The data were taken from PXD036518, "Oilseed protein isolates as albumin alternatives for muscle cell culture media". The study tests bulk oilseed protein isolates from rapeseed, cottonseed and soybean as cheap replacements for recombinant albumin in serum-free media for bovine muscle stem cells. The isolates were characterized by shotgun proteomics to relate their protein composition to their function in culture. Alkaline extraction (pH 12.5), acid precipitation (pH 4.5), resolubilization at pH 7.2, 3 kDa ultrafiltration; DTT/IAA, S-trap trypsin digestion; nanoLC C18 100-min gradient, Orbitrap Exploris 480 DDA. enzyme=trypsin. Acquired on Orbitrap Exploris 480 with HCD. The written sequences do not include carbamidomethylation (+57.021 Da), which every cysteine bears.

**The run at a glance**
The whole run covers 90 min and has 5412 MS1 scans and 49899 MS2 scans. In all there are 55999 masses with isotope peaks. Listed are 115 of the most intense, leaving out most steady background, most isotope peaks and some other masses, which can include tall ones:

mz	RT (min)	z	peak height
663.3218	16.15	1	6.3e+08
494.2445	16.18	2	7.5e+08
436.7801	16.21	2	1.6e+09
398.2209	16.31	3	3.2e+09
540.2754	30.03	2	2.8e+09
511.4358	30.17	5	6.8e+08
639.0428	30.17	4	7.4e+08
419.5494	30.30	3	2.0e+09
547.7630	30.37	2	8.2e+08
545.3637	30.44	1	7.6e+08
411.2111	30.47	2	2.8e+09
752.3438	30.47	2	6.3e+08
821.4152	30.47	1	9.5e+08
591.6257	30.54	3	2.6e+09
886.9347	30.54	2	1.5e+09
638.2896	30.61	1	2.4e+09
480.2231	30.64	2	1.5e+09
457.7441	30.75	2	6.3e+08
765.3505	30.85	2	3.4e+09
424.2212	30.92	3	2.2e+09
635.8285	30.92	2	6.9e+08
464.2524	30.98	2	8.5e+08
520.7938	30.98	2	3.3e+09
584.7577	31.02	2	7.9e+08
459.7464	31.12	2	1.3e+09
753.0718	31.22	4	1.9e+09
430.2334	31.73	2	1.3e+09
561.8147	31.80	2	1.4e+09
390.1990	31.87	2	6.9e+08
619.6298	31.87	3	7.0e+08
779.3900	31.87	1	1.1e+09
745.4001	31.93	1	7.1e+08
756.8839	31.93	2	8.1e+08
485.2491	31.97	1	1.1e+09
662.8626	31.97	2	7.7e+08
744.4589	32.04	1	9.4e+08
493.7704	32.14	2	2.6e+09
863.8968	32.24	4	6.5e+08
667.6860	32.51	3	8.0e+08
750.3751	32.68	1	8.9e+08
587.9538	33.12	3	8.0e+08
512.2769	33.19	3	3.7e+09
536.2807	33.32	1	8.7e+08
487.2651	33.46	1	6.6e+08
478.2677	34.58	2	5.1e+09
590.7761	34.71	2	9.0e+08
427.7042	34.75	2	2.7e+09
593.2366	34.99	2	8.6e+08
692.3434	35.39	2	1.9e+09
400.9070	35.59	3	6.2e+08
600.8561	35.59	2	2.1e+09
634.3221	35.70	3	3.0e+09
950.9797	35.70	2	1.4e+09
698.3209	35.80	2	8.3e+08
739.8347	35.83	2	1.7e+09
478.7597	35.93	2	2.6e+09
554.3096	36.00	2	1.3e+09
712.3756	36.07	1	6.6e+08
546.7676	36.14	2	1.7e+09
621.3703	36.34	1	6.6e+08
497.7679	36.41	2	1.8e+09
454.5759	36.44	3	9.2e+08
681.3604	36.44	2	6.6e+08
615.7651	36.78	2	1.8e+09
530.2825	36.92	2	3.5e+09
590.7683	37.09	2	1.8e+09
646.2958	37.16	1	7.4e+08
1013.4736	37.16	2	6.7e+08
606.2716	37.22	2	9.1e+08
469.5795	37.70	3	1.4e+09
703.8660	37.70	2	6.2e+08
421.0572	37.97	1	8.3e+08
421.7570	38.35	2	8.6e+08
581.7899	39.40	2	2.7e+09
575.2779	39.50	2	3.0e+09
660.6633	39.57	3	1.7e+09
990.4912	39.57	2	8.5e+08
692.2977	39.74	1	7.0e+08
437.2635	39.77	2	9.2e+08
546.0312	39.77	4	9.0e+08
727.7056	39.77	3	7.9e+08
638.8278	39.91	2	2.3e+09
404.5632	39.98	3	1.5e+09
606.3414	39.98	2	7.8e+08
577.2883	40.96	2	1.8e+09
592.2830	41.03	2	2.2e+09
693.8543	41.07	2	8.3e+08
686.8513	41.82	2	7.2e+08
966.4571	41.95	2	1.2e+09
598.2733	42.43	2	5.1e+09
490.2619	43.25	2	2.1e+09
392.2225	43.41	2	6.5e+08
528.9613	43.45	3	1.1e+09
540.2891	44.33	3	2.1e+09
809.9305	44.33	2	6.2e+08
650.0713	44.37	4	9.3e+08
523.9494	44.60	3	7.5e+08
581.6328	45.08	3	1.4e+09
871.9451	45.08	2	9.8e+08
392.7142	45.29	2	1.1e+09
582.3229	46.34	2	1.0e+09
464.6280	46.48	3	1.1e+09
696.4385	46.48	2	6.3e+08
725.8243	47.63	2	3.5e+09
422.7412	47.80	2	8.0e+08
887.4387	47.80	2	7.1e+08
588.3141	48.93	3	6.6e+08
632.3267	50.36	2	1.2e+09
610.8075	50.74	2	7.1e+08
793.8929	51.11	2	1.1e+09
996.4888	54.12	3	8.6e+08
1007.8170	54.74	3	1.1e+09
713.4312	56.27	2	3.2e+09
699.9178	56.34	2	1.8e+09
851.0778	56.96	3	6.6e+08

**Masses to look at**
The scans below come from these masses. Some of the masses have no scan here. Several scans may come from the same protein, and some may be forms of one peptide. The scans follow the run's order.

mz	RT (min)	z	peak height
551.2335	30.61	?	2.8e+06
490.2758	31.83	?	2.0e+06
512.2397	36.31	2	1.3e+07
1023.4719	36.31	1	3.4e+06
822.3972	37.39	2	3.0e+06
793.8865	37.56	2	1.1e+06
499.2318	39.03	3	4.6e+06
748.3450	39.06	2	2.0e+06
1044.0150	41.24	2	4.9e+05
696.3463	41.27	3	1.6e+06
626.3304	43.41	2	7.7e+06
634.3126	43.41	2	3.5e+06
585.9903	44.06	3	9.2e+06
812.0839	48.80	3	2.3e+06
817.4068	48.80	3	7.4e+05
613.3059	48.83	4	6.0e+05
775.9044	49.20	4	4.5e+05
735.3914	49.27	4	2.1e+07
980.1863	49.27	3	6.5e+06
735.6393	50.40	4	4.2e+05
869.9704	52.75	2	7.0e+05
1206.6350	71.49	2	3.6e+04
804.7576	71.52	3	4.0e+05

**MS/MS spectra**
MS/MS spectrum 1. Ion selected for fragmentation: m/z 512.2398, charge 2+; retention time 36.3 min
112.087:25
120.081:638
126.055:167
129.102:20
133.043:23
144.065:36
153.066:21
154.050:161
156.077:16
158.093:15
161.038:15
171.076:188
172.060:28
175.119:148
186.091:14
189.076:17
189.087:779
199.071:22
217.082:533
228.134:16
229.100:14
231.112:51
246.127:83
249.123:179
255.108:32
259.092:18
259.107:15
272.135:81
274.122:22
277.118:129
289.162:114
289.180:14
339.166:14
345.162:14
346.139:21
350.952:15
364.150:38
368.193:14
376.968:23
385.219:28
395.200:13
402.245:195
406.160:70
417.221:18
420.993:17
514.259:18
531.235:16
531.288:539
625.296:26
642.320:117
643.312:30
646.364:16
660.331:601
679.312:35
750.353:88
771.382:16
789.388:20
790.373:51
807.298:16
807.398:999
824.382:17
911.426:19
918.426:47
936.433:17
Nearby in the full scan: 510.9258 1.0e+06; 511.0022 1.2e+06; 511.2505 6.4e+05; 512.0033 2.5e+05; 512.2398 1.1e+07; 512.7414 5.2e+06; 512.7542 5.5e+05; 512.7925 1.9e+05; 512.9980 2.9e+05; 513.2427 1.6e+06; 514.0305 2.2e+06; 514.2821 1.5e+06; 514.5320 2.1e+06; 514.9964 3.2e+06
Labelled peaks: 807.398 is y6, 189.087 is a2, 120.081 is immonium F, 660.331 is y5, 531.288 is y4, 217.082 is b2, 402.245 is y3, 249.123 is int. EF-CO, 175.119 is y1, 277.118 is int. EF, 642.320 is y5-H2O, 289.162 is y2, 272.135 is y2-NH3, 406.160 is int. EFE, 790.373 is y6-NH3, 918.426 is y7-H2O, 364.150 is b3, 385.219 is y3-NH3, 112.087 is immonium R-NH3, 199.071 is b2-H2O, 346.139 is b3-H2O, 789.388 is y6-H2O, 514.259 is y4-NH3, 259.092 is int. EE, 936.433 is y7, 228.134 is int. IN, 158.093 is y1-NH3, 259.107 is int. EF-H2O, 395.200 is y6-H2O(2+)
Shortlist: {"SEFEEINR": "firm, 99%"}

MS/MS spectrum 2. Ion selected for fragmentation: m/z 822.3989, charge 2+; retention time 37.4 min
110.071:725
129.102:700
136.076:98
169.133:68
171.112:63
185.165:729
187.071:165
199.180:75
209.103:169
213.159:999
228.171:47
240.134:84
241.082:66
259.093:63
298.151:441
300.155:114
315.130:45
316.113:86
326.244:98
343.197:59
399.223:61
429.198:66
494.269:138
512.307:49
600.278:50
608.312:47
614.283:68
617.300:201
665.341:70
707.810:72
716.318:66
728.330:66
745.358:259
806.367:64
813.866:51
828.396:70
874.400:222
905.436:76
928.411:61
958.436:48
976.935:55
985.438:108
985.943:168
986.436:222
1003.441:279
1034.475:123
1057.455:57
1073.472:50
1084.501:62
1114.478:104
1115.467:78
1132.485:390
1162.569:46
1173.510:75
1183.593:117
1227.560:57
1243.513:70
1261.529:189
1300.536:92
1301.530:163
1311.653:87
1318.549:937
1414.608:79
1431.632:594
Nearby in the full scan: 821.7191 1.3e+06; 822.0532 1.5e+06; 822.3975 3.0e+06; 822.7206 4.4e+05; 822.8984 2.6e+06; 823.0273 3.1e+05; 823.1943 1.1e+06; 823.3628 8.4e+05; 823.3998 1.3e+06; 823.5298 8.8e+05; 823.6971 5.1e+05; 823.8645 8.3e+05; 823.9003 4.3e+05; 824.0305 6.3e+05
Labelled peaks: 213.159 is b2, 1318.549 is y11, 185.165 is a2, 1431.632 is y12, 1132.485 is y9, 1003.441 is y8, 745.358 is y6, 874.400 is y7, 617.300 is y5, 1261.529 is y10, 187.071 is y2-H2O, 1301.530 is y11-NH3, 1183.593 is b10, 300.155 is int. LGE, 985.438 is y8-H2O, 1114.478 is y9-H2O, 326.244 is b3, 1300.536 is y11-H2O, 1311.653 is b11, 316.113 is y3-NH3, 1414.608 is y12-NH3, 1115.467 is y9-NH3, 707.810 is y12-NH3(2+), 1243.513 is y10-H2O, 241.082 is int. EE-H2O, 429.198 is int. LGEE, 728.330 is y6-NH3, 716.318 is y12(2+), 171.112 is int. LG, 259.093 is int. EE, 600.278 is y5-NH3, 512.307 is b5, 315.130 is y3-H2O
Shortlist: {"VLLGEEEEQRQQEG": "firm, 99%"}

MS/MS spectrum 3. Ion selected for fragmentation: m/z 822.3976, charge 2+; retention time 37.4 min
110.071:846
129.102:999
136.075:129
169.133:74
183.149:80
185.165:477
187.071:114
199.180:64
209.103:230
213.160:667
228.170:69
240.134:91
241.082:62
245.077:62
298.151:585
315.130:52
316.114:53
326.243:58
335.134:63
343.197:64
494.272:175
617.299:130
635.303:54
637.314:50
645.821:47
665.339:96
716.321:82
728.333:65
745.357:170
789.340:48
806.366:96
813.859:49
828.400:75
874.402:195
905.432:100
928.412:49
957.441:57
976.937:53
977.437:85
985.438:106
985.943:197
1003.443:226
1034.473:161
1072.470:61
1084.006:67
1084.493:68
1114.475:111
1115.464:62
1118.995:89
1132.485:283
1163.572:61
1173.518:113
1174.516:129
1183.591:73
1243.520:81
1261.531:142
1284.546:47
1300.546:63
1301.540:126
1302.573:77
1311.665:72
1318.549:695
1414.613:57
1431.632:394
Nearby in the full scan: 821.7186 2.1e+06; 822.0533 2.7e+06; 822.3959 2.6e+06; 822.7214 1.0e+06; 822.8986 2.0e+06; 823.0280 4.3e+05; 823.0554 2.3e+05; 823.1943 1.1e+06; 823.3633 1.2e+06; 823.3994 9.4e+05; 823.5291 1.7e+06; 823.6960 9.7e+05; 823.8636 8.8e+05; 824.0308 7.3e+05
Same precursor as scan 2 and at about the same time. The peaks in common include that scan's y6, y7, y8, y9, y10, y11, y12 and y12(2+).
Labelled peaks: 1318.549 is y11, 213.160 is b2, 185.165 is a2, 1431.632 is y12, 1132.485 is y9, 1003.443 is y8, 874.402 is y7, 745.357 is y6, 1261.531 is y10, 617.299 is y5, 187.071 is y2-H2O, 1114.475 is y9-H2O, 985.438 is y8-H2O, 716.321 is y12(2+), 1243.520 is y10-H2O, 1183.591 is b10, 728.333 is y6-NH3, 1300.546 is y11-H2O, 1115.464 is y9-NH3, 326.243 is b3, 1414.613 is y12-NH3, 316.114 is y3-NH3, 315.130 is y3-H2O
Shortlist: {"VLLGEEEEQRQQEG": "firm, 99%"}

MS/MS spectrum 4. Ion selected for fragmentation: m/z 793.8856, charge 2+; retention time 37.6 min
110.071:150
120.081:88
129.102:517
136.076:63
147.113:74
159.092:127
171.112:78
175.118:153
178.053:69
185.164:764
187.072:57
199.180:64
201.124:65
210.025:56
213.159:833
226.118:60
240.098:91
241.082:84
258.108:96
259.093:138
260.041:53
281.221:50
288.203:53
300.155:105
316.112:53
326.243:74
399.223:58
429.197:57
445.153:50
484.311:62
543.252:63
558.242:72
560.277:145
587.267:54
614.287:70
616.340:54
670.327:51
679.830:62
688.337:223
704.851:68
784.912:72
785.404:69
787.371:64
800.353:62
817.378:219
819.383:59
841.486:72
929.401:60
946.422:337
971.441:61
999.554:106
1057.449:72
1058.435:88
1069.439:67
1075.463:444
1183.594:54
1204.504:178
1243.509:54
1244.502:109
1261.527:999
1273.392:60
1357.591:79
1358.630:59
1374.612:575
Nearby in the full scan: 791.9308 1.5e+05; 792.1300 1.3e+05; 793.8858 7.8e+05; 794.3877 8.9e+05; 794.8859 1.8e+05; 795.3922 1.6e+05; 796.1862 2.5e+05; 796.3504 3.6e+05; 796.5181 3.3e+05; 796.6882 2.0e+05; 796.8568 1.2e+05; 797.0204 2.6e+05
Against scan 3, this peptide measures about 57.02 Da lighter. The peaks in common include that scan's b2, b3 and b10. Shifted by that mass: that scan's y5 to 560.277 (y4 here), y6 to 688.337 (y5 here), y7 to 817.378 (y6 here), y8 to 946.422 (y7 here), y9 to 1075.463 (y8 here).
Labelled peaks: 1261.527 is y10, 213.159 is b2, 185.164 is a2, 1374.612 is y11, 1075.463 is y8, 946.422 is y7, 688.337 is y5, 817.378 is y6, 1204.504 is y9, 560.277 is y4, 259.093 is y2-NH3, 1244.502 is y10-NH3, 300.155 is int. LGE, 258.108 is y2-H2O, 1058.435 is y8-NH3, 1357.591 is y11-NH3, 171.112 is int. LG, 326.243 is b3, 1057.449 is y8-H2O, 543.252 is y4-NH3, 800.353 is y6-NH3, 929.401 is y7-NH3, 187.072 is int. GE, 429.197 is int. LGEE, 1183.594 is b10, 1243.509 is y10-H2O, 316.112 is int. GEE, 670.327 is y5-H2O, 445.153 is int. GEEE
Shortlist: {"VLLGEEEEQRQQE": "firm, 99%"}

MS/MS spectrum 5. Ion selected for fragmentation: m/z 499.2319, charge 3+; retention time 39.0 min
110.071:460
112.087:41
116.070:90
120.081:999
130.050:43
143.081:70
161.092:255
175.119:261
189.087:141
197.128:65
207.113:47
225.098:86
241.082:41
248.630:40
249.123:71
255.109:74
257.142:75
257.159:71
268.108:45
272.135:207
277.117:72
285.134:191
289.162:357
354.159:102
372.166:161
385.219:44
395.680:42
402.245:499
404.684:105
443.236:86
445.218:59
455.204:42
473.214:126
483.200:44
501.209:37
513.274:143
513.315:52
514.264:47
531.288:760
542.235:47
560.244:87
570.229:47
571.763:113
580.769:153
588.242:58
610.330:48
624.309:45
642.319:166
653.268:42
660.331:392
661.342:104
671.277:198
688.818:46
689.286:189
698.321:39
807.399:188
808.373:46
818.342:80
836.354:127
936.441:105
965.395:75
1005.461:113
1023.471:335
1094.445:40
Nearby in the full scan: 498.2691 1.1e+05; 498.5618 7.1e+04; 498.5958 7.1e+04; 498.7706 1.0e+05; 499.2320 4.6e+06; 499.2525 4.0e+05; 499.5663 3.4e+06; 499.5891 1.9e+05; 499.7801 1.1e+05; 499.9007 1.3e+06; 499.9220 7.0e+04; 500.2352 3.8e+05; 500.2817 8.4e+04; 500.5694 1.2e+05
Compared with scan 1, the neutral mass is about 472.21 Da heavier. The peaks in common include scan 1's y1, y2, y3, y4, y5, y6 and y7. Moved by the same mass: that scan's b2 to 689.286 (b6 here), b3 to 836.354 (b7 here).
Labelled peaks: 120.081 is immonium F, 531.288 is y4, 402.245 is y3, 110.071 is immonium H, 660.331 is y5, 289.162 is y2, 1023.471 is y8, 175.119 is y1, 161.092 is a2, 272.135 is y2-NH3, 671.277 is b6-H2O, 285.134 is int. FH, 689.286 is b6, 807.399 is y6, 642.319 is y5-H2O, 372.166 is int. SFH, 580.769 is y9(2+), 513.274 is y4-H2O, 189.087 is b2, 836.354 is b7, 473.214 is b4, 1005.461 is y8-H2O, 571.763 is y9-H2O(2+), 936.441 is y7, 560.244 is b5, 225.098 is int. HS, 818.342 is b7-H2O, 965.395 is b8, 257.142 is y4-H2O(2+), 277.117 is int. EF, 249.123 is int. EF-CO, 445.218 is a4, 542.235 is b5-H2O, 514.264 is y4-NH3, 688.818 is y11-H2O(2+), 385.219 is y3-NH3, 483.200 is b8(2+), 455.204 is b4-H2O, 112.087 is immonium R-NH3, 1094.445 is b9, 501.209 is int. FHSE
Shortlist: {"TSFHSEFEEINR": "firm, 99%"}

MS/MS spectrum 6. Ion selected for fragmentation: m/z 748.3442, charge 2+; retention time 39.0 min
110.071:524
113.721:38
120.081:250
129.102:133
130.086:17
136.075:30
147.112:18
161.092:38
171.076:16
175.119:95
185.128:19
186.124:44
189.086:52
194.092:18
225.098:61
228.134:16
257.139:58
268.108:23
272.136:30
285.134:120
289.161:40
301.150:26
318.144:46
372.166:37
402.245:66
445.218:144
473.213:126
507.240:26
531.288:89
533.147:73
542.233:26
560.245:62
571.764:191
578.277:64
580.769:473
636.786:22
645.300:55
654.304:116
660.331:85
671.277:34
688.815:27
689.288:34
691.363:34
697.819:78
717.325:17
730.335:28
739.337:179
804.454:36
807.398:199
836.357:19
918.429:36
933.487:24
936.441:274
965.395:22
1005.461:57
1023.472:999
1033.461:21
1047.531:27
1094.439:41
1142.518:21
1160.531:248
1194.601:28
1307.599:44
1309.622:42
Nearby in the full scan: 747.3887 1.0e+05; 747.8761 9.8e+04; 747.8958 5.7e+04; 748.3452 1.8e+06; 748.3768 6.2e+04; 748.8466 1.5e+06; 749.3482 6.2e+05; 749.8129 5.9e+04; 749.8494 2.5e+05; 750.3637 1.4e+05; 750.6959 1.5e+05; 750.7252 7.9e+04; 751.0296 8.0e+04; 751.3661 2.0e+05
The same neutral mass as scan 5, in a different charge state and at about the same time. The peaks in common include scan 5's y2, y3, y4, y5, y6, y7, y8 and y9(2+).
Labelled peaks: 1023.472 is y8, 110.071 is immonium H, 580.769 is y9(2+), 936.441 is y7, 120.081 is immonium F, 1160.531 is y9, 807.398 is y6, 571.764 is y9-H2O(2+), 739.337 is precursor-H2O(2+), 445.218 is a4, 473.213 is b4, 285.134 is int. FH, 654.304 is y10(2+), 175.119 is y1, 531.288 is y4, 660.331 is y5, 697.819 is y11(2+), 402.245 is y3, 560.245 is b5, 225.098 is int. HS, 257.139 is int. FH-CO, 1005.461 is y8-H2O, 645.300 is y10-H2O(2+), 189.086 is b2, 318.144 is b3-H2O, 1307.599 is y10, 1094.439 is b9, 289.161 is y2, 161.092 is a2, 372.166 is int. SFH, 918.429 is y7-H2O, 671.277 is b6-H2O, 689.288 is b6, 272.136 is y2-NH3, 688.815 is y11-H2O(2+), 542.233 is b5-H2O, 965.395 is b8, 1142.518 is y9-H2O, 836.357 is b7, 171.076 is b2-H2O, 228.134 is int. IN
Shortlist: {"TSFHSEFEEINR": "firm, 99%"}

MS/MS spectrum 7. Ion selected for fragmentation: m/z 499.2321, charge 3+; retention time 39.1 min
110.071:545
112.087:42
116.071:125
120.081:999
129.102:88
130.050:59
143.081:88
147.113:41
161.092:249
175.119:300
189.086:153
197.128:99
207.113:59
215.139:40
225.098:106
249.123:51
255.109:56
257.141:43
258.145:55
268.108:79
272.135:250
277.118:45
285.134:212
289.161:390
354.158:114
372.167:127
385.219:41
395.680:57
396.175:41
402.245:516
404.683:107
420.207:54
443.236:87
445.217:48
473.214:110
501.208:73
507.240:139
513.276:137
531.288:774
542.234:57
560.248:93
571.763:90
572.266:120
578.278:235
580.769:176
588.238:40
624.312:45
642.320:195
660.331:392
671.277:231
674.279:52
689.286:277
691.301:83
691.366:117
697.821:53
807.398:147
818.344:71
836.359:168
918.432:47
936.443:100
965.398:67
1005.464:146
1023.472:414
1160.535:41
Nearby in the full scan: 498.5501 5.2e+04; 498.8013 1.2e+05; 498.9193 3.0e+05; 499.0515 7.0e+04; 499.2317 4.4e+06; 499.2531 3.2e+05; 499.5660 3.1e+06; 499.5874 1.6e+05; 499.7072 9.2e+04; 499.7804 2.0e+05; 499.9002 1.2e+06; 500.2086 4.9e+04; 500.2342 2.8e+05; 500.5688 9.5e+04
Same precursor as scan 5 and at about the same time. Shared peaks include that scan's y2, y3, y4, y5, y6, y7, y8 and y9(2+).
Labelled peaks: 120.081 is immonium F, 531.288 is y4, 110.071 is immonium H, 402.245 is y3, 1023.472 is y8, 660.331 is y5, 289.161 is y2, 175.119 is y1, 689.286 is b6, 272.135 is y2-NH3, 161.092 is a2, 671.277 is b6-H2O, 285.134 is int. FH, 642.320 is y5-H2O, 580.769 is y9(2+), 836.359 is b7, 189.086 is b2, 807.398 is y6, 1005.464 is y8-H2O, 513.276 is y4-H2O, 372.167 is int. SFH, 572.266 is y9-H2O(2+) 13C, 354.158 is int. SFH-H2O, 473.214 is b4, 225.098 is int. HS, 936.443 is y7, 560.248 is b5, 571.763 is y9-H2O(2+), 501.208 is int. FHSE, 818.344 is b7-H2O, 965.398 is b8, 542.234 is b5-H2O, 697.821 is y11(2+), 249.123 is int. EF-CO, 445.217 is a4, 918.432 is y7-H2O, 277.118 is int. EF, 257.141 is y4-H2O(2+), 112.087 is immonium R-NH3, 1160.535 is y9, 385.219 is y3-NH3
Shortlist: {"TSFHSEFEEINR": "firm, 99%"}

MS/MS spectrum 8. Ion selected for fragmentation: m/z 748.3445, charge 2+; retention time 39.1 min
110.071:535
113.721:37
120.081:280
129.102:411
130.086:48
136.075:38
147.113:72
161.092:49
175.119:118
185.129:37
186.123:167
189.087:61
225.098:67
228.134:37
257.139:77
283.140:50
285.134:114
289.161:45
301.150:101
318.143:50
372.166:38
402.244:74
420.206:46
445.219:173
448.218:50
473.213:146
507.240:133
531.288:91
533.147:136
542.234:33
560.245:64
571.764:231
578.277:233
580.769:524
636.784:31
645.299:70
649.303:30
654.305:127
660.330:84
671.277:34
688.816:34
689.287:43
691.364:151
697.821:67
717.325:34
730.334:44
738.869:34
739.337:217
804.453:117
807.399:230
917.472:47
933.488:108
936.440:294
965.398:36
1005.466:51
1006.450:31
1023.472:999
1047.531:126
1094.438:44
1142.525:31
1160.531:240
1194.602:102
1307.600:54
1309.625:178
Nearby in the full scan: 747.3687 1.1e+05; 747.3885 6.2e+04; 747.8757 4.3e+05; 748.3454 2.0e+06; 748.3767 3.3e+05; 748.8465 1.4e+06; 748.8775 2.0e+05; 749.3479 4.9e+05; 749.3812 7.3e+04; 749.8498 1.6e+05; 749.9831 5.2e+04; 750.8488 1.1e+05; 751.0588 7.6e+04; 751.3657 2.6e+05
The same neutral mass as scan 7, in a different charge state and at about the same time. Recurring here: that scan's y4, y5, y6, y7, y8, y9, y9(2+) and y11(2+).
Labelled peaks: 1023.472 is y8, 110.071 is immonium H, 580.769 is y9(2+), 936.440 is y7, 120.081 is immonium F, 1160.531 is y9, 571.764 is y9-H2O(2+), 807.399 is y6, 739.337 is precursor-H2O(2+), 445.219 is a4, 473.213 is b4, 654.305 is y10(2+), 175.119 is y1, 285.134 is int. FH, 531.288 is y4, 660.330 is y5, 257.139 is int. FH-CO, 402.244 is y3, 645.299 is y10-H2O(2+), 697.821 is y11(2+), 225.098 is int. HS, 560.245 is b5, 189.087 is b2, 1307.600 is y10, 1005.466 is y8-H2O, 318.143 is b3-H2O, 161.092 is a2, 289.161 is y2, 1094.438 is b9, 689.287 is b6, 372.166 is int. SFH, 228.134 is int. IN, 965.398 is b8, 688.816 is y11-H2O(2+), 671.277 is b6-H2O, 542.234 is b5-H2O, 1006.450 is y8-NH3, 1142.525 is y9-H2O
Shortlist: {"TSFHSEFEEINR": "firm, 99%"}

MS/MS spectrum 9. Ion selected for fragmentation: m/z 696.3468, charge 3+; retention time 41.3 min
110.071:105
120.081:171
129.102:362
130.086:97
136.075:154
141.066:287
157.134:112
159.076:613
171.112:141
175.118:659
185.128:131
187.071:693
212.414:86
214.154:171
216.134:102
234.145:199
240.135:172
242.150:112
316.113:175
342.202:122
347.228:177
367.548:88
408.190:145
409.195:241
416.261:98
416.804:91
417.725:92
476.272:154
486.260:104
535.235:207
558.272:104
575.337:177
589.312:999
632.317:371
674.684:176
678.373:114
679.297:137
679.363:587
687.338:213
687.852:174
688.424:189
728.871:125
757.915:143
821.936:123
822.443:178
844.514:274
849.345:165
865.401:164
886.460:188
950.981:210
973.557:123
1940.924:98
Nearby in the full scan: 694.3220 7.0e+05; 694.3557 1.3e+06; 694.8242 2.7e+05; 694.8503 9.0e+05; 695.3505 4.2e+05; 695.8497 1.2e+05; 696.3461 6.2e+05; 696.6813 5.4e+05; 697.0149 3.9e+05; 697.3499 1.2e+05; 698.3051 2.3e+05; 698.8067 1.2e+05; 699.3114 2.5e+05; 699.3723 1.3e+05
Labelled peaks: 187.071 is b2, 159.076 is a2, 129.102 is y1-H2O, 844.514 is y8, 950.981 is y16(2+), 234.145 is y2, 688.424 is y6, 886.460 is y15(2+), 822.443 is y14(2+) 13C, 347.228 is y3, 575.337 is y5, 316.113 is b3, 476.272 is y4, 821.936 is y14(2+), 973.557 is y9, 342.202 is int. IVE, 216.134 is y2-H2O, 1940.924 is b17, 130.086 is y1-NH3
Shortlist: {"GEEEEQRQQEGVIVELSK": "firm, 99%"}

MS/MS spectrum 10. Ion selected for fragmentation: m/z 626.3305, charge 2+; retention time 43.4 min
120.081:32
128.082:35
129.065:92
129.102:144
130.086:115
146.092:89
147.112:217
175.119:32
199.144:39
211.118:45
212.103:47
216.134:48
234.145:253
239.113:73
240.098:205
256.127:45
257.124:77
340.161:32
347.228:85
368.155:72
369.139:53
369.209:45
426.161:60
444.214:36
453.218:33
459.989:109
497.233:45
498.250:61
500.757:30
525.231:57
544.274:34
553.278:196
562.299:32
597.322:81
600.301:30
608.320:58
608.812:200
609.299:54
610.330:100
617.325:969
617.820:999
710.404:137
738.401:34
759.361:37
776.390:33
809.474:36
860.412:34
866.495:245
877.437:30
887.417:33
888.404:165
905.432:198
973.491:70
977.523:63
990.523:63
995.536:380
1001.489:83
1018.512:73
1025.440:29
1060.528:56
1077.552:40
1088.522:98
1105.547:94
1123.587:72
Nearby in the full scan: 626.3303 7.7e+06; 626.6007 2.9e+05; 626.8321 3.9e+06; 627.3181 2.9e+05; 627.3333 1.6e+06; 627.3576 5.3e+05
Labelled peaks: no ion series assigned
Shortlist: unassigned

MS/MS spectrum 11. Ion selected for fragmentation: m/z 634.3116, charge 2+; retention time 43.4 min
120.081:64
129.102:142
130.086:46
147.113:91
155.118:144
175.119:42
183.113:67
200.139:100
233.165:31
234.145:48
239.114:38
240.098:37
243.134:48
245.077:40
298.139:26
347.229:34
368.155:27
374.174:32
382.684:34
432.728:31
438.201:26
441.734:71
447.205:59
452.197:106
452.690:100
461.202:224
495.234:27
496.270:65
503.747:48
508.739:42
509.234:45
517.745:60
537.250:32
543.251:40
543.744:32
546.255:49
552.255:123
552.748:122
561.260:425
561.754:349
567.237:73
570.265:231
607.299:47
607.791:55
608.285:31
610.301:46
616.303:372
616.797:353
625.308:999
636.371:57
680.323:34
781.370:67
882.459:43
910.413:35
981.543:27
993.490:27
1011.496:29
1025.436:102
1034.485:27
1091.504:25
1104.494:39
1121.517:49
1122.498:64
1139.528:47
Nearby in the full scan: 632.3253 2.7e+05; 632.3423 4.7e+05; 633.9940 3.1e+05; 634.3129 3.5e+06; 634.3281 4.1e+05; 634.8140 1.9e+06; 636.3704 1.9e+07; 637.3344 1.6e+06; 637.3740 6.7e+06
Labelled peaks: 625.308 is precursor-H2O(2+), 129.102 is y1-H2O, 147.113 is y1, 441.734 is y8(2+), 1121.517 is b10, 234.145 is y2, 130.086 is y1-NH3, 882.459 is y8, 1104.494 is b10-NH3, 239.114 is b2-H2O, 240.098 is b2-NH3, 347.229 is y3, 432.728 is y8-H2O(2+), 1011.496 is y9, 993.490 is y9-H2O, 1034.485 is b9, 368.155 is b3-H2O, 298.139 is y5-H2O(2+)
Shortlist: {"QQEGVIVELSK + a calcium ion in place of two protons (+37.947 Da) (site open)": "speculative, 25%", "QQEGVIVEISK with a calcium ion in place of two protons (+37.947 Da); the site is not settled": "speculative, 25%", "other": "tentative, 50%"}

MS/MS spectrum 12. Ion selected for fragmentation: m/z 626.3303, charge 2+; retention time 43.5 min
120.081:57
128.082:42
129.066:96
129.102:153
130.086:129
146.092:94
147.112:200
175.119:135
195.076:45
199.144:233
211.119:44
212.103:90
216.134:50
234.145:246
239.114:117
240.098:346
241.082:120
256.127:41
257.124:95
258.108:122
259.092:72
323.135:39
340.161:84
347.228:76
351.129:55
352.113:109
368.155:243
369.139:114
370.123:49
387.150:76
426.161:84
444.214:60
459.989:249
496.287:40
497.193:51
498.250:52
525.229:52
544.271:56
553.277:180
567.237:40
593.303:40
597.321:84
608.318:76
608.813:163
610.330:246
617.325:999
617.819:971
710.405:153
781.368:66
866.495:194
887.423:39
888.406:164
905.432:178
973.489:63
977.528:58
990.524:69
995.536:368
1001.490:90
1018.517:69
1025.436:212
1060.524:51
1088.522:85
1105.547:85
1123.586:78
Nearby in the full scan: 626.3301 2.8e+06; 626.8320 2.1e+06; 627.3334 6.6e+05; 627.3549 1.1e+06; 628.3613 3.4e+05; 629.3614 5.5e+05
Labelled peaks: 617.325 is precursor-H2O(2+), 617.819 is precursor-NH3(2+), 995.536 is y9, 240.098 is b2-NH3, 234.145 is y2, 368.155 is b3-H2O, 147.112 is y1, 866.495 is y8, 905.432 is b8, 888.406 is b8-NH3, 710.405 is y6, 129.102 is y1-H2O, 130.086 is y1-NH3, 258.108 is int. QE, 239.114 is b2-H2O, 369.139 is b3-NH3, 257.124 is b2, 1001.490 is b9-NH3, 1088.522 is b10-NH3, 1105.547 is b10, 597.321 is y5, 426.161 is b4-NH3, 1123.586 is y10, 347.228 is y3, 990.524 is a9, 1018.517 is b9, 977.528 is y9-H2O, 498.250 is y4, 525.229 is b5-NH3, 216.134 is y2-H2O, 887.423 is b8-H2O
Shortlist: {"QQEGVIVELSK with a sodium ion in place of a proton (+21.982 Da); the site is not settled": "tentative, 45%", "QQEGVIVEISK and a sodium ion in place of a proton (+21.982 Da), position not fixed by the fragments": "tentative, 45%"}

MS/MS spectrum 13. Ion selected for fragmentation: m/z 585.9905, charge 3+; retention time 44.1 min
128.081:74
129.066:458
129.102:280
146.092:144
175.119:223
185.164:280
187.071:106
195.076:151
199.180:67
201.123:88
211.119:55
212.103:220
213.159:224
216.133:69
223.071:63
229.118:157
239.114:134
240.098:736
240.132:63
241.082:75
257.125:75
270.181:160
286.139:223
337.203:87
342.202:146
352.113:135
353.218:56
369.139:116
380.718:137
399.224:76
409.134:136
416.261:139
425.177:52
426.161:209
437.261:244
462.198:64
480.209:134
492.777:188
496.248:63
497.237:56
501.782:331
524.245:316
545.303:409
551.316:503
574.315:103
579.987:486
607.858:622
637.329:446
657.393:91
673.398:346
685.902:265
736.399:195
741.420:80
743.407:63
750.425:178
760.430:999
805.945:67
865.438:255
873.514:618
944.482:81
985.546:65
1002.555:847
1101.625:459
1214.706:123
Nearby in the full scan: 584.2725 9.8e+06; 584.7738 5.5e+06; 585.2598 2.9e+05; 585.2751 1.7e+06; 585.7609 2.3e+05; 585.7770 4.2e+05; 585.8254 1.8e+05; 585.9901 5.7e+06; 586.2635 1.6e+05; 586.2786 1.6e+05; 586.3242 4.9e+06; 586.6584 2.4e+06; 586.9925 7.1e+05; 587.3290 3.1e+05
Labelled peaks: 760.430 is y6, 1002.555 is y8, 240.098 is b2-NH3, 607.858 is y10(2+), 873.514 is y7, 551.316 is y9(2+), 579.987 is precursor-H2O(3+), 1101.625 is y9, 637.329 is b6-H2O, 545.303 is y4, 673.398 is y5, 501.782 is y8(2+), 524.245 is b5-H2O, 185.164 is int. VI-CO, 685.902 is y12(2+), 865.438 is b8-H2O, 437.261 is y7(2+), 213.159 is int. VI, 286.139 is int. EGV, 175.119 is y1, 426.161 is b4-NH3, 736.399 is b7-H2O, 492.777 is y8-H2O(2+), 750.425 is y13(2+), 270.181 is int. GVI, 229.118 is int. VE, 342.202 is int. IVE, 416.261 is y3, 380.718 is y6(2+), 239.114 is b2-H2O, 1214.706 is y10, 369.139 is b3-NH3, 187.071 is int. EG, 657.393 is y11(2+), 201.123 is int. LS, 337.203 is y5(2+), 741.420 is y13-H2O(2+), 399.224 is int. EGVI, 257.125 is b2, 216.133 is int. SK, 805.945 is y14-NH3(2+), 743.407 is y6-NH3, 425.177 is b4-H2O
Shortlist: {"QQEGVIVELSKEQIR": "fair, 80%", "QQEGVIVEISKEQIR": "speculative, 20%"}

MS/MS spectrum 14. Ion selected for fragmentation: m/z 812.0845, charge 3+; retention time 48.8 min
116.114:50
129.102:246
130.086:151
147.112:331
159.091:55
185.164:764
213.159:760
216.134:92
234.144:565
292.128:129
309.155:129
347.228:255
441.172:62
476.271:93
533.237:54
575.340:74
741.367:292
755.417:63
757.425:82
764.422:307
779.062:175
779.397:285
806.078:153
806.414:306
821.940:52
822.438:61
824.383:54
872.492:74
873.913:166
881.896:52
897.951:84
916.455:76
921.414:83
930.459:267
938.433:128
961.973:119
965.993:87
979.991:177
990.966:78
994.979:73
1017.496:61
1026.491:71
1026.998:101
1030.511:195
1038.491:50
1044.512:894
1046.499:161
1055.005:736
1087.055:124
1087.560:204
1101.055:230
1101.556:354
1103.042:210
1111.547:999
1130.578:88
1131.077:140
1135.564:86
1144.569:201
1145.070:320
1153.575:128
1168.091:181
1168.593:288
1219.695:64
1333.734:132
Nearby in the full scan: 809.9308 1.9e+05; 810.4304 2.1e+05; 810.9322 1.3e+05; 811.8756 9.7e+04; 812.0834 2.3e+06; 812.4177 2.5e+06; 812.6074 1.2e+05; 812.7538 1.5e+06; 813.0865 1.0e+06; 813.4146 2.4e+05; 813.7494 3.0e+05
Against scan 9, the neutral mass is about 347.21 Da heavier. Recurring here: that scan's y2, y3, y4, y5 and y14(2+).
Labelled peaks: 1111.547 is y19(2+), 1044.512 is b18(2+), 185.164 is a2, 213.159 is b2, 1055.005 is y18(2+), 234.144 is y2, 1101.556 is b19(2+) 13C, 147.112 is y1, 1145.070 is b20(2+) 13C, 806.414 is precursor-NH3(3+), 741.367 is y19(3+), 1168.593 is y20(2+) 13C, 779.397 is y20(3+) 13C, 930.459 is b16(2+), 347.228 is y3, 129.102 is y1-H2O, 1101.055 is b19(2+), 1103.042 is y19-NH3(2+), 1144.569 is b20(2+), 1168.091 is y20(2+), 979.991 is b17(2+), 779.062 is y20(3+), 873.913 is b15(2+), 1046.499 is y18-NH3(2+), 806.078 is precursor-H2O(3+), 130.086 is y1-NH3, 961.973 is y16(2+), 1026.998 is y17(2+) 13C, 476.271 is y4, 216.134 is y2-H2O, 1135.564 is b20-H2O(2+), 921.414 is b8, 757.425 is y13(2+), 575.340 is y5, 1026.491 is y17(2+), 1017.496 is y17-H2O(2+), 822.438 is y14(2+) 13C, 824.383 is b14(2+), 821.940 is y14(2+)
Shortlist: {"VLLGEEEEQRQQEGVIVELSK with a sodium ion in place of a proton (+21.982 Da) (unlocalised)": "good, 90%"}

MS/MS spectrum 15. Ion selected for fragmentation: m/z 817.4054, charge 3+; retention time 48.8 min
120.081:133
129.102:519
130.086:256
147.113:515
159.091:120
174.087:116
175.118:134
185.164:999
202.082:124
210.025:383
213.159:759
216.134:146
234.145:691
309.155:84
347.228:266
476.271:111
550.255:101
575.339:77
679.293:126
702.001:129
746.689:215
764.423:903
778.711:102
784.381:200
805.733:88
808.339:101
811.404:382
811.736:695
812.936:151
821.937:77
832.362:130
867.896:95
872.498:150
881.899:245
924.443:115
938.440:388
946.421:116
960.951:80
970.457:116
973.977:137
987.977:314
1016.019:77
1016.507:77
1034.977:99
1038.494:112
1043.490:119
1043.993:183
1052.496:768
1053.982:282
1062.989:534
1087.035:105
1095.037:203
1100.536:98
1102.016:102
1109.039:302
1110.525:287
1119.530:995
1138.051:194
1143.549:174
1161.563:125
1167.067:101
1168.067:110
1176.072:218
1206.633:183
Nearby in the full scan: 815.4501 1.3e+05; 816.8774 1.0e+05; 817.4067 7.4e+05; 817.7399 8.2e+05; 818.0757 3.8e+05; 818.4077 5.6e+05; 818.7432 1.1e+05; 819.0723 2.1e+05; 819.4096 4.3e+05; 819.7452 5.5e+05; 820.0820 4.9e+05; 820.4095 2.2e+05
Compared with scan 14, this peptide measures about 15.96 Da heavier. Recurring here: that scan's b2, y1, y2, y3, y4, y5 and y14(2+). Moved by the same mass, divided by the ion's charge: scan 14's b14(2+) to 832.362, b15(2+) to 881.899, b16(2+) to 938.440, b17(2+) to 987.977, b18(2+) to 1052.496.
Labelled peaks: 185.164 is a2, 1119.530 is y19(2+), 1052.496 is b18(2+), 213.159 is b2, 811.736 is precursor-NH3(3+), 234.145 is y2, 1062.989 is y18(2+), 129.102 is y1-H2O, 147.113 is y1, 938.440 is b16(2+), 811.404 is precursor-H2O(3+), 987.977 is b17(2+), 1109.039 is b19(2+), 1110.525 is y19-H2O(2+), 1053.982 is y18-H2O(2+), 347.228 is y3, 130.086 is y1-NH3, 881.899 is b15(2+), 1176.072 is y20(2+), 746.689 is y19(3+), 784.381 is y20(3+), 1043.993 is b18-H2O(2+) 13C, 1143.549 is b20-H2O(2+), 812.936 is y14-H2O(2+), 216.134 is y2-H2O, 832.362 is b14(2+), 679.293 is b6, 1043.490 is b18-H2O(2+), 476.271 is y4, 1167.067 is y20-H2O(2+), 808.339 is b7, 960.951 is y16-H2O(2+), 575.339 is y5, 821.937 is y14(2+)
Shortlist: {"VLLGEEEEQRQQEGVIVELSK and a calcium ion in place of two protons (+37.947 Da), position not fixed by the fragments": "good, 90%"}

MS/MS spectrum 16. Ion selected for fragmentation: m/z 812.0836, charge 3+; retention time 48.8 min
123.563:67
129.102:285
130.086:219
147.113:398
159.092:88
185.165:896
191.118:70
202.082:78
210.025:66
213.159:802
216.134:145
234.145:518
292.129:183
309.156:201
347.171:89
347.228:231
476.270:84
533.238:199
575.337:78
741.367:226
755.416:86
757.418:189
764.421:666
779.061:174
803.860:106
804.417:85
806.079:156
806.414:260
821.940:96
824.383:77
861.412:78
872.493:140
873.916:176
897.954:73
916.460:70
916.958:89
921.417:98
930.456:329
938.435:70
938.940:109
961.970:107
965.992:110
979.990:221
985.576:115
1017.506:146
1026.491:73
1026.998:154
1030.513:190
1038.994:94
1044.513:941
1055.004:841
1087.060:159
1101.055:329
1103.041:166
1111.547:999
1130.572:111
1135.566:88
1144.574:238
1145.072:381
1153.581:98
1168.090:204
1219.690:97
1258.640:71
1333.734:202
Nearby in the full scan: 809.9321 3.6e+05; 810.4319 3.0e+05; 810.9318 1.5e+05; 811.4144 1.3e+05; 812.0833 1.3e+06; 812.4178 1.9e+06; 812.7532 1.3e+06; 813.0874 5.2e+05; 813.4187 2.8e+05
Same precursor as scan 14 and at about the same time. The peaks in common include scan 14's y14(2+), y16(2+), y17(2+), y18(2+), y19(2+), y19(3+), y20(2+) and y20(3+).
Labelled peaks: 1111.547 is y19(2+), 1044.513 is b18(2+), 185.165 is a2, 1055.004 is y18(2+), 213.159 is b2, 234.145 is y2, 147.113 is y1, 1145.072 is b20(2+) 13C, 930.456 is b16(2+), 1101.055 is b19(2+), 129.102 is y1-H2O, 806.414 is precursor-NH3(3+), 1144.574 is b20(2+), 347.228 is y3, 741.367 is y19(3+), 979.990 is b17(2+), 130.086 is y1-NH3, 1168.090 is y20(2+), 757.418 is y13(2+), 873.916 is b15(2+), 779.061 is y20(3+), 1103.041 is y19-NH3(2+), 806.079 is precursor-H2O(3+), 1026.998 is y17(2+) 13C, 216.134 is y2-H2O, 961.970 is y16(2+), 921.417 is b8, 821.940 is y14(2+), 1135.566 is b20-H2O(2+), 476.270 is y4, 575.337 is y5, 824.383 is b14(2+), 1026.491 is y17(2+)
Shortlist: {"VLLGEEEEQRQQEGVIVELSK and a sodium ion in place of a proton (+21.982 Da), position not fixed by the fragments": "good, 90%"}

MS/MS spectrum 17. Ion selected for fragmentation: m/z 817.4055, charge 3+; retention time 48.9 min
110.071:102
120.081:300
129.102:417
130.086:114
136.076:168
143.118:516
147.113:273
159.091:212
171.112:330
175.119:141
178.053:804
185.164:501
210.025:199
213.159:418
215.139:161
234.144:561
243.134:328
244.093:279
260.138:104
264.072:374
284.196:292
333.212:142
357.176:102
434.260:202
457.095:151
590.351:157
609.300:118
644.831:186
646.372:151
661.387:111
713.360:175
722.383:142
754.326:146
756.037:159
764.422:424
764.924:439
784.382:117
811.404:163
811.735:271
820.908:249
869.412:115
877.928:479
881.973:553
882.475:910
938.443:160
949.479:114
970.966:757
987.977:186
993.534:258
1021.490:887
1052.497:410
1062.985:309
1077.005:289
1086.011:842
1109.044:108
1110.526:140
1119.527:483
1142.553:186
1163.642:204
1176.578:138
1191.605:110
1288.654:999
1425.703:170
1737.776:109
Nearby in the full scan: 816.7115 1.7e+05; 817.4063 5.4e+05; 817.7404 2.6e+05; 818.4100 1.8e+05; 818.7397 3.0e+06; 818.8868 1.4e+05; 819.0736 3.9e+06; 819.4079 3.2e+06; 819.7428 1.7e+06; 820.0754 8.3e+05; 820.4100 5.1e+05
Labelled peaks: 234.144 is y2, 185.164 is a2, 1119.527 is y19(2+), 213.159 is b2, 129.102 is y1-H2O, 1052.497 is b18(2+), 1062.985 is y18(2+), 284.196 is int. LLG, 147.113 is y1, 811.735 is precursor-NH3(3+), 987.977 is b17(2+), 811.404 is precursor-H2O(3+), 938.443 is b16(2+), 1110.526 is y19-H2O(2+), 784.382 is y20(3+), 130.086 is y1-NH3, 1109.044 is b19(2+)
Shortlist: {"VLLGEEEEQRQQEGVIVELSK + a calcium ion in place of two protons (+37.947 Da) (site open)": "tentative, 40%", "other": "tentative, 60%"}

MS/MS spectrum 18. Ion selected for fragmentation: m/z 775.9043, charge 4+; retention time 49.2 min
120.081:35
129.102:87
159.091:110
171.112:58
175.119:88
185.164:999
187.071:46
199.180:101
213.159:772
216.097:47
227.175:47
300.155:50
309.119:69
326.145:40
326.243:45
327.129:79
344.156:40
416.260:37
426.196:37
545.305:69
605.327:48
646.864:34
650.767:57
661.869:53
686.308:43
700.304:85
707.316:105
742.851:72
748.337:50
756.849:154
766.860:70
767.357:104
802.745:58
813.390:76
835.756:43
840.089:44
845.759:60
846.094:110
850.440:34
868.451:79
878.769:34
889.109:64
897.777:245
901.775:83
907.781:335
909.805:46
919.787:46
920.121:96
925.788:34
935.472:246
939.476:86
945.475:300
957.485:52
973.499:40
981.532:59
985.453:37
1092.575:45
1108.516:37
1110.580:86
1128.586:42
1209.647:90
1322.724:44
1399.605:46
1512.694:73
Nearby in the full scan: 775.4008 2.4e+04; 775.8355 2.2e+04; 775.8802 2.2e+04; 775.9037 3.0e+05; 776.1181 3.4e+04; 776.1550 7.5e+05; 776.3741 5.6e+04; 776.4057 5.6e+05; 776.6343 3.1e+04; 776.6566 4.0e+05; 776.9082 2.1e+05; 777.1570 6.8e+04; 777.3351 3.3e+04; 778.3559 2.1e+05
Labelled peaks: 185.164 is a2, 213.159 is b2, 175.119 is y1, 813.390 is b14(2+), 545.305 is y4, 300.155 is int. LGE, 326.243 is b3, 1092.575 is y17-H2O(2+), 416.260 is y3, 925.788 is y22(3+)
Shortlist: {"VLLGEEEEQRQQEGVIVELSK(+162.05)EQIR": "speculative, 35%", "other": "fair, 65%"}

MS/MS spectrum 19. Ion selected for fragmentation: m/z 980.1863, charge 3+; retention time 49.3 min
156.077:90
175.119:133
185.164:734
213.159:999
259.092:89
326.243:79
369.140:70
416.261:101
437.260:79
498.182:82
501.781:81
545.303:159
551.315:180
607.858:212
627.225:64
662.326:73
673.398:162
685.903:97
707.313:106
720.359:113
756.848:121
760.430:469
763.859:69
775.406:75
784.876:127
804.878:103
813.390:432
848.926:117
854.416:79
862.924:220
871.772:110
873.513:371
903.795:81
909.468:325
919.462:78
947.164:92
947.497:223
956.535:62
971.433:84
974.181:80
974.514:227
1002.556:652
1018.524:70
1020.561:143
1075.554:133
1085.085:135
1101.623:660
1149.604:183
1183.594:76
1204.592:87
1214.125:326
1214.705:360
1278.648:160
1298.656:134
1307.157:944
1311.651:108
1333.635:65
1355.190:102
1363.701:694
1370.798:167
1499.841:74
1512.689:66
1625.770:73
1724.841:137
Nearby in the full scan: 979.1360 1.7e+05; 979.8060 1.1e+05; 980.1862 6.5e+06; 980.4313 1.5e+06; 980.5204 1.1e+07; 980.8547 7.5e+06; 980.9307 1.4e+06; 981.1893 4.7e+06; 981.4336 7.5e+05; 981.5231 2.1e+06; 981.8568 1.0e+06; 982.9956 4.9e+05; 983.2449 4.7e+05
Against scan 2, this peptide measures about 1294.75 Da heavier. Shared peaks include that scan's b2, b3, b10 and b11. Shifted by that mass, divided by the ion's charge: scan 2's y12(2+) to 1363.701 (y23(2+) here).
Labelled peaks: 213.159 is b2, 1307.157 is y22(2+), 185.164 is a2, 1363.701 is y23(2+), 1101.623 is y9, 1002.556 is y8, 760.430 is y6, 813.390 is b14(2+), 873.513 is y7, 1214.705 is y10, 1214.125 is y20(2+), 909.468 is y23(3+), 974.514 is precursor-NH3(3+), 947.497 is y24(3+) 13C, 862.924 is b15(2+), 607.858 is y10(2+), 1149.604 is y19(2+), 551.315 is y9(2+), 1370.798 is y12, 673.398 is y5, 1278.648 is y21(2+), 545.303 is y4, 1020.561 is y17(2+), 1724.841 is b15, 1085.085 is y18(2+), 175.119 is y1, 784.876 is b13(2+), 720.359 is b12(2+), 871.772 is y22(3+), 1311.651 is b11, 804.878 is b14-NH3(2+), 1355.190 is y23-NH3(2+), 416.261 is y3, 685.903 is y12(2+), 947.164 is y24(3+), 259.092 is int. EE, 501.781 is y8(2+), 974.181 is precursor-H2O(3+), 854.416 is b15-NH3(2+), 326.243 is b3, 437.260 is y7(2+), 919.462 is b16(2+), 1183.594 is b10, 1499.841 is y13, 1625.770 is b14, 956.535 is y16(2+)
Shortlist: {"VLLGEEEEQRQQEGVIVELSKEQIR": "firm, 99%"}

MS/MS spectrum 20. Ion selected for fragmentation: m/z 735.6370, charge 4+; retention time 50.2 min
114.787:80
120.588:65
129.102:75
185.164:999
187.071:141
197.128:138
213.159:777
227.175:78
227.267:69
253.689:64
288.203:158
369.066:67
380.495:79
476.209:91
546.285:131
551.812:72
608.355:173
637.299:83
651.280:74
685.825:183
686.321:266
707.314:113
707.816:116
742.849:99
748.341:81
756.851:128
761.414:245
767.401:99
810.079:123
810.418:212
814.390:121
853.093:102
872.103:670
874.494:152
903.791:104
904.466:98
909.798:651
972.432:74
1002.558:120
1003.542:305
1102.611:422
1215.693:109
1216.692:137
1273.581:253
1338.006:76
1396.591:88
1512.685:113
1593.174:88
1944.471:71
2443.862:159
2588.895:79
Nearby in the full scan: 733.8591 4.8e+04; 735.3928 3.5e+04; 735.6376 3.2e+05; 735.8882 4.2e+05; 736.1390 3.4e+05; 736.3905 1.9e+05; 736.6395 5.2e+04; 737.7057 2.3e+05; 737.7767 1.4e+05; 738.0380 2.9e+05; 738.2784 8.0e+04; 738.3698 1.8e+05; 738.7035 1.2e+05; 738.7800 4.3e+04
Against scan 19, this peptide measures about 0.98 Da heavier. Recurring here: that scan's b2. Shifted by that mass: that scan's y4 to 546.285, y6 to 761.414, y7 to 874.494, y8 to 1003.542, y9 to 1102.611.
Labelled peaks: 185.164 is a2, 213.159 is b2, 872.103 is y22(3+), 909.798 is y23(3+), 1102.611 is y9, 1003.542 is y8, 761.414 is y6, 810.418 is y20(3+) 13C, 608.355 is y10(2+), 288.203 is y2, 874.494 is y7, 187.071 is int. GE, 1216.692 is y10 13C, 546.285 is y4, 810.079 is y20(3+), 1215.693 is y10, 853.093 is y21(3+), 227.175 is int. LL, 551.812 is y9(2+)
Shortlist: {"VLLGEEEEQRQQEGVIVELSKEQ(+0.98)IR": "good, 90%"}

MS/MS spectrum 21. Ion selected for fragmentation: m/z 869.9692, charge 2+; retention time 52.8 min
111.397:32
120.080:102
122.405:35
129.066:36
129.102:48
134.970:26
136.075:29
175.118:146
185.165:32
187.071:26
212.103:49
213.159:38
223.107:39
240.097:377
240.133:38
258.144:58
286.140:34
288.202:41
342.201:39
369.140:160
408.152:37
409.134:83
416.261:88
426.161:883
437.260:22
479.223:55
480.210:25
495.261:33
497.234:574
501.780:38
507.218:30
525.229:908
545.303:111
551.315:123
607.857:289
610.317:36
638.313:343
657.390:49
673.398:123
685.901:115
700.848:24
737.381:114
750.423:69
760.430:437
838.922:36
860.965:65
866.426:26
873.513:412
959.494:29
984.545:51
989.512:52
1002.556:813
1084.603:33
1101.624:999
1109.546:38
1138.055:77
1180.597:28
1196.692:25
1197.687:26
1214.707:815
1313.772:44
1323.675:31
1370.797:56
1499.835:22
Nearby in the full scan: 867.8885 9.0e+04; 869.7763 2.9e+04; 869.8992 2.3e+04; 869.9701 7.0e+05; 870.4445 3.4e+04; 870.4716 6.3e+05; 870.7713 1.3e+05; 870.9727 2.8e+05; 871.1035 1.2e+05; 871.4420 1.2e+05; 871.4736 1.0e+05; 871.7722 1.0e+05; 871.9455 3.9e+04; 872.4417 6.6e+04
Relative to scan 19, the neutral mass is about 1199.61 Da lighter. Shared peaks include scan 19's y8(2+), y9, y9(2+), y10, y10(2+), y12, y12(2+) and y13. Moved by the same mass: scan 19's b14 to 426.161 (b4 here), b15 to 525.229 (b5 here).
Labelled peaks: 1101.624 is y9, 525.229 is b5, 426.161 is b4, 1214.707 is y10, 1002.556 is y8, 497.234 is a5, 760.430 is y6, 873.513 is y7, 240.097 is b2, 638.313 is b6, 607.857 is y10(2+), 369.140 is b3, 175.118 is y1, 673.398 is y5, 551.315 is y9(2+), 685.901 is y12(2+), 737.381 is b7, 545.303 is y4, 416.261 is y3, 409.134 is b4-NH3, 750.423 is y13(2+), 860.965 is precursor-H2O(2+), 258.144 is int. KE, 1370.797 is y12, 984.545 is y8-H2O, 212.103 is a2, 657.390 is y11(2+), 1313.772 is y11, 288.202 is y2, 342.201 is int. IVE, 213.159 is int. VI, 240.133 is int. KE-H2O, 501.780 is y8(2+), 408.152 is b4-H2O, 610.317 is a6, 286.140 is int. EGV, 1084.603 is y9-NH3, 185.165 is int. VI-CO, 1323.675 is b12, 507.218 is b5-H2O, 187.071 is int. EG, 1197.687 is y10-NH3, 866.426 is b8, 1196.692 is y10-H2O, 437.260 is y7(2+), 1499.835 is y13
Shortlist: {"(-17.03)-QQEGVIVELSKEQIR": "fair, 80%", "(-17.03)-QQEGVIVEISKEQIR": "speculative, 20%"}

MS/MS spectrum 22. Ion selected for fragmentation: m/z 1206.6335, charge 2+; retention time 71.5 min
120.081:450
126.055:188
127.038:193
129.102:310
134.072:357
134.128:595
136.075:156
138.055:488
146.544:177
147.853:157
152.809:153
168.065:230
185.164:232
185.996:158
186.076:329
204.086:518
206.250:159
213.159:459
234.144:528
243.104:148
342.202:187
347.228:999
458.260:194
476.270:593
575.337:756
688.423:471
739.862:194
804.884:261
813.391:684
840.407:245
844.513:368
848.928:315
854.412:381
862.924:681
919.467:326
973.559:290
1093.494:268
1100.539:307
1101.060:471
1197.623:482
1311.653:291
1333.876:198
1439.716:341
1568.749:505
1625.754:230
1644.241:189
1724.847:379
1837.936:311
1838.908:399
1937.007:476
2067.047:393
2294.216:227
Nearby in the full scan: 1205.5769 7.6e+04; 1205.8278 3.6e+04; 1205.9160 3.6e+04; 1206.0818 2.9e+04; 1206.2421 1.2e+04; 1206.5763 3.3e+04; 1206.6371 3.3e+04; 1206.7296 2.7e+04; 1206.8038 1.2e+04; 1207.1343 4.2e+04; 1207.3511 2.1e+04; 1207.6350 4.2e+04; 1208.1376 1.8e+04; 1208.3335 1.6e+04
Relative to scan 16, this peptide measures about 21.98 Da lighter. Recurring here: that scan's b2, y2, y3, y4 and y5. Moved by the same mass, divided by the ion's charge: scan 16's b14(2+) to 813.391, b15(2+) to 862.924, b16(2+) to 919.467.
Labelled peaks: 347.228 is y3, 575.337 is y5, 813.391 is b14(2+), 862.924 is b15(2+), 476.270 is y4, 234.144 is y2, 1568.749 is b13, 1197.623 is precursor-H2O(2+), 1937.007 is b17, 688.423 is y6, 213.159 is b2, 854.412 is b15-NH3(2+), 1724.847 is b15, 844.513 is y8, 1439.716 is b12, 919.467 is b16(2+), 1837.936 is b16, 129.102 is y1-H2O, 1311.653 is b11, 973.559 is y9, 804.884 is b14-NH3(2+), 185.164 is a2, 1625.754 is b14, 458.260 is y4-H2O, 342.202 is int. IVE
Shortlist: {"VLLGEEEEQRQQEGVIVELSK": "firm, 99%"}

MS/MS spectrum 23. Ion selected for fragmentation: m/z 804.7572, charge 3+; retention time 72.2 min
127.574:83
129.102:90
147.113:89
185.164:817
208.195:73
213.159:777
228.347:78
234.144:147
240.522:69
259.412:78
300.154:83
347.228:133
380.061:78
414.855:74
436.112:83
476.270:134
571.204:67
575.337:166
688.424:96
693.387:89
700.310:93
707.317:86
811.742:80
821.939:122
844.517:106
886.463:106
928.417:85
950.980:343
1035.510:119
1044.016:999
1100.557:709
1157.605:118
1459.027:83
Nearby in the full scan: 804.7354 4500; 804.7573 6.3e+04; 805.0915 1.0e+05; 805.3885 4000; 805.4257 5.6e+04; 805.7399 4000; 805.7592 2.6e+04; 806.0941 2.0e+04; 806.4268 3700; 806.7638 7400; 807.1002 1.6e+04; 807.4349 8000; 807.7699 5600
The same neutral mass as scan 22, at another charge. The peaks in common include scan 22's b2, y2, y3, y4, y5, y6 and y8.
Labelled peaks: 1044.016 is y18(2+), 185.164 is a2, 213.159 is b2, 1100.557 is y19(2+), 950.980 is y16(2+), 575.337 is y5, 234.144 is y2, 476.270 is y4, 347.228 is y3, 821.939 is y14(2+), 1035.510 is y18-NH3(2+), 886.463 is y15(2+), 844.517 is y8, 688.424 is y6, 129.102 is y1-H2O, 693.387 is y12(2+), 147.113 is y1, 300.154 is int. LGE
Shortlist: {"VLLGEEEEQRQQEGVIVELSK": "firm, 99%"}

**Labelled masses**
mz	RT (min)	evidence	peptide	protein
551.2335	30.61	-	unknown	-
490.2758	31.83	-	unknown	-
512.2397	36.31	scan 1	SEFEEINR	CG-4
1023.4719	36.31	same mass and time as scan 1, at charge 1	SEFEEINR	CG-4
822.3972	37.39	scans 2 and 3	VLLGEEEEQRQQEG	CG-4
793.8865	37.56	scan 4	VLLGEEEEQRQQE	CG-4
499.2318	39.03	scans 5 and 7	TSFHSEFEEINR	CG-4
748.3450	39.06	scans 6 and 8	TSFHSEFEEINR	CG-4
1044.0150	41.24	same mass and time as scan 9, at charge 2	GEEEEQRQQEGVIVELSK	CG-4
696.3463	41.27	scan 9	GEEEEQRQQEGVIVELSK	CG-4
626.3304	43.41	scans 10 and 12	QQEGVIVELSK with a sodium ion in place of a proton (+21.982 Da) (unlocalised) (I or L uncertain)	CG-4
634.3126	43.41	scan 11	QQEGVIVELSK plus a calcium ion in place of two protons (+37.947 Da), site not determined (only a guess)	CG-4, if the peptide is right
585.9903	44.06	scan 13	QQEGVIVELSKEQIR (I or L uncertain)	CG-4
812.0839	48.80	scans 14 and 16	VLLGEEEEQRQQEGVIVELSK, carrying a sodium ion in place of a proton (+21.982 Da) at an undetermined site	CG-4
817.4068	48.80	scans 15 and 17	VLLGEEEEQRQQEGVIVELSK and a calcium ion in place of two protons (+37.947 Da), position not fixed by the fragments	CG-4
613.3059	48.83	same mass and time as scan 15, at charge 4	VLLGEEEEQRQQEGVIVELSK + a calcium ion in place of two protons (+37.947 Da) (site open)	CG-4
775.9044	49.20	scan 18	VLLGEEEEQRQQEGVIVELSK(+162.05)EQIR (only a guess)	CG-4, if the peptide is right
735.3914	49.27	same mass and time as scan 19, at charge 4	VLLGEEEEQRQQEGVIVELSKEQIR	CG-4
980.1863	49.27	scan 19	VLLGEEEEQRQQEGVIVELSKEQIR	CG-4
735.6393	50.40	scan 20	VLLGEEEEQRQQEGVIVELSKEQ(+0.98)IR	CG-4
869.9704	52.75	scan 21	(-17.03)-QQEGVIVELSKEQIR (I or L uncertain)	CG-4
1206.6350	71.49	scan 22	VLLGEEEEQRQQEGVIVELSK	CG-4
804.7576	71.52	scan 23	VLLGEEEEQRQQEGVIVELSK	CG-4

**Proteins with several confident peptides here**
- Scans 1, 2, 3, 4, 5, 6, 7, 8, 9, 12, 13, 14, 15, 16, 19, 20, 21, 22 and 23: 9 peptides of Beta-conglycinin beta subunit 2 (CG-4, F7J077). These scans cover residues 183-219 of its 439 residues. Scans 11, 17 and 18 may belong here too.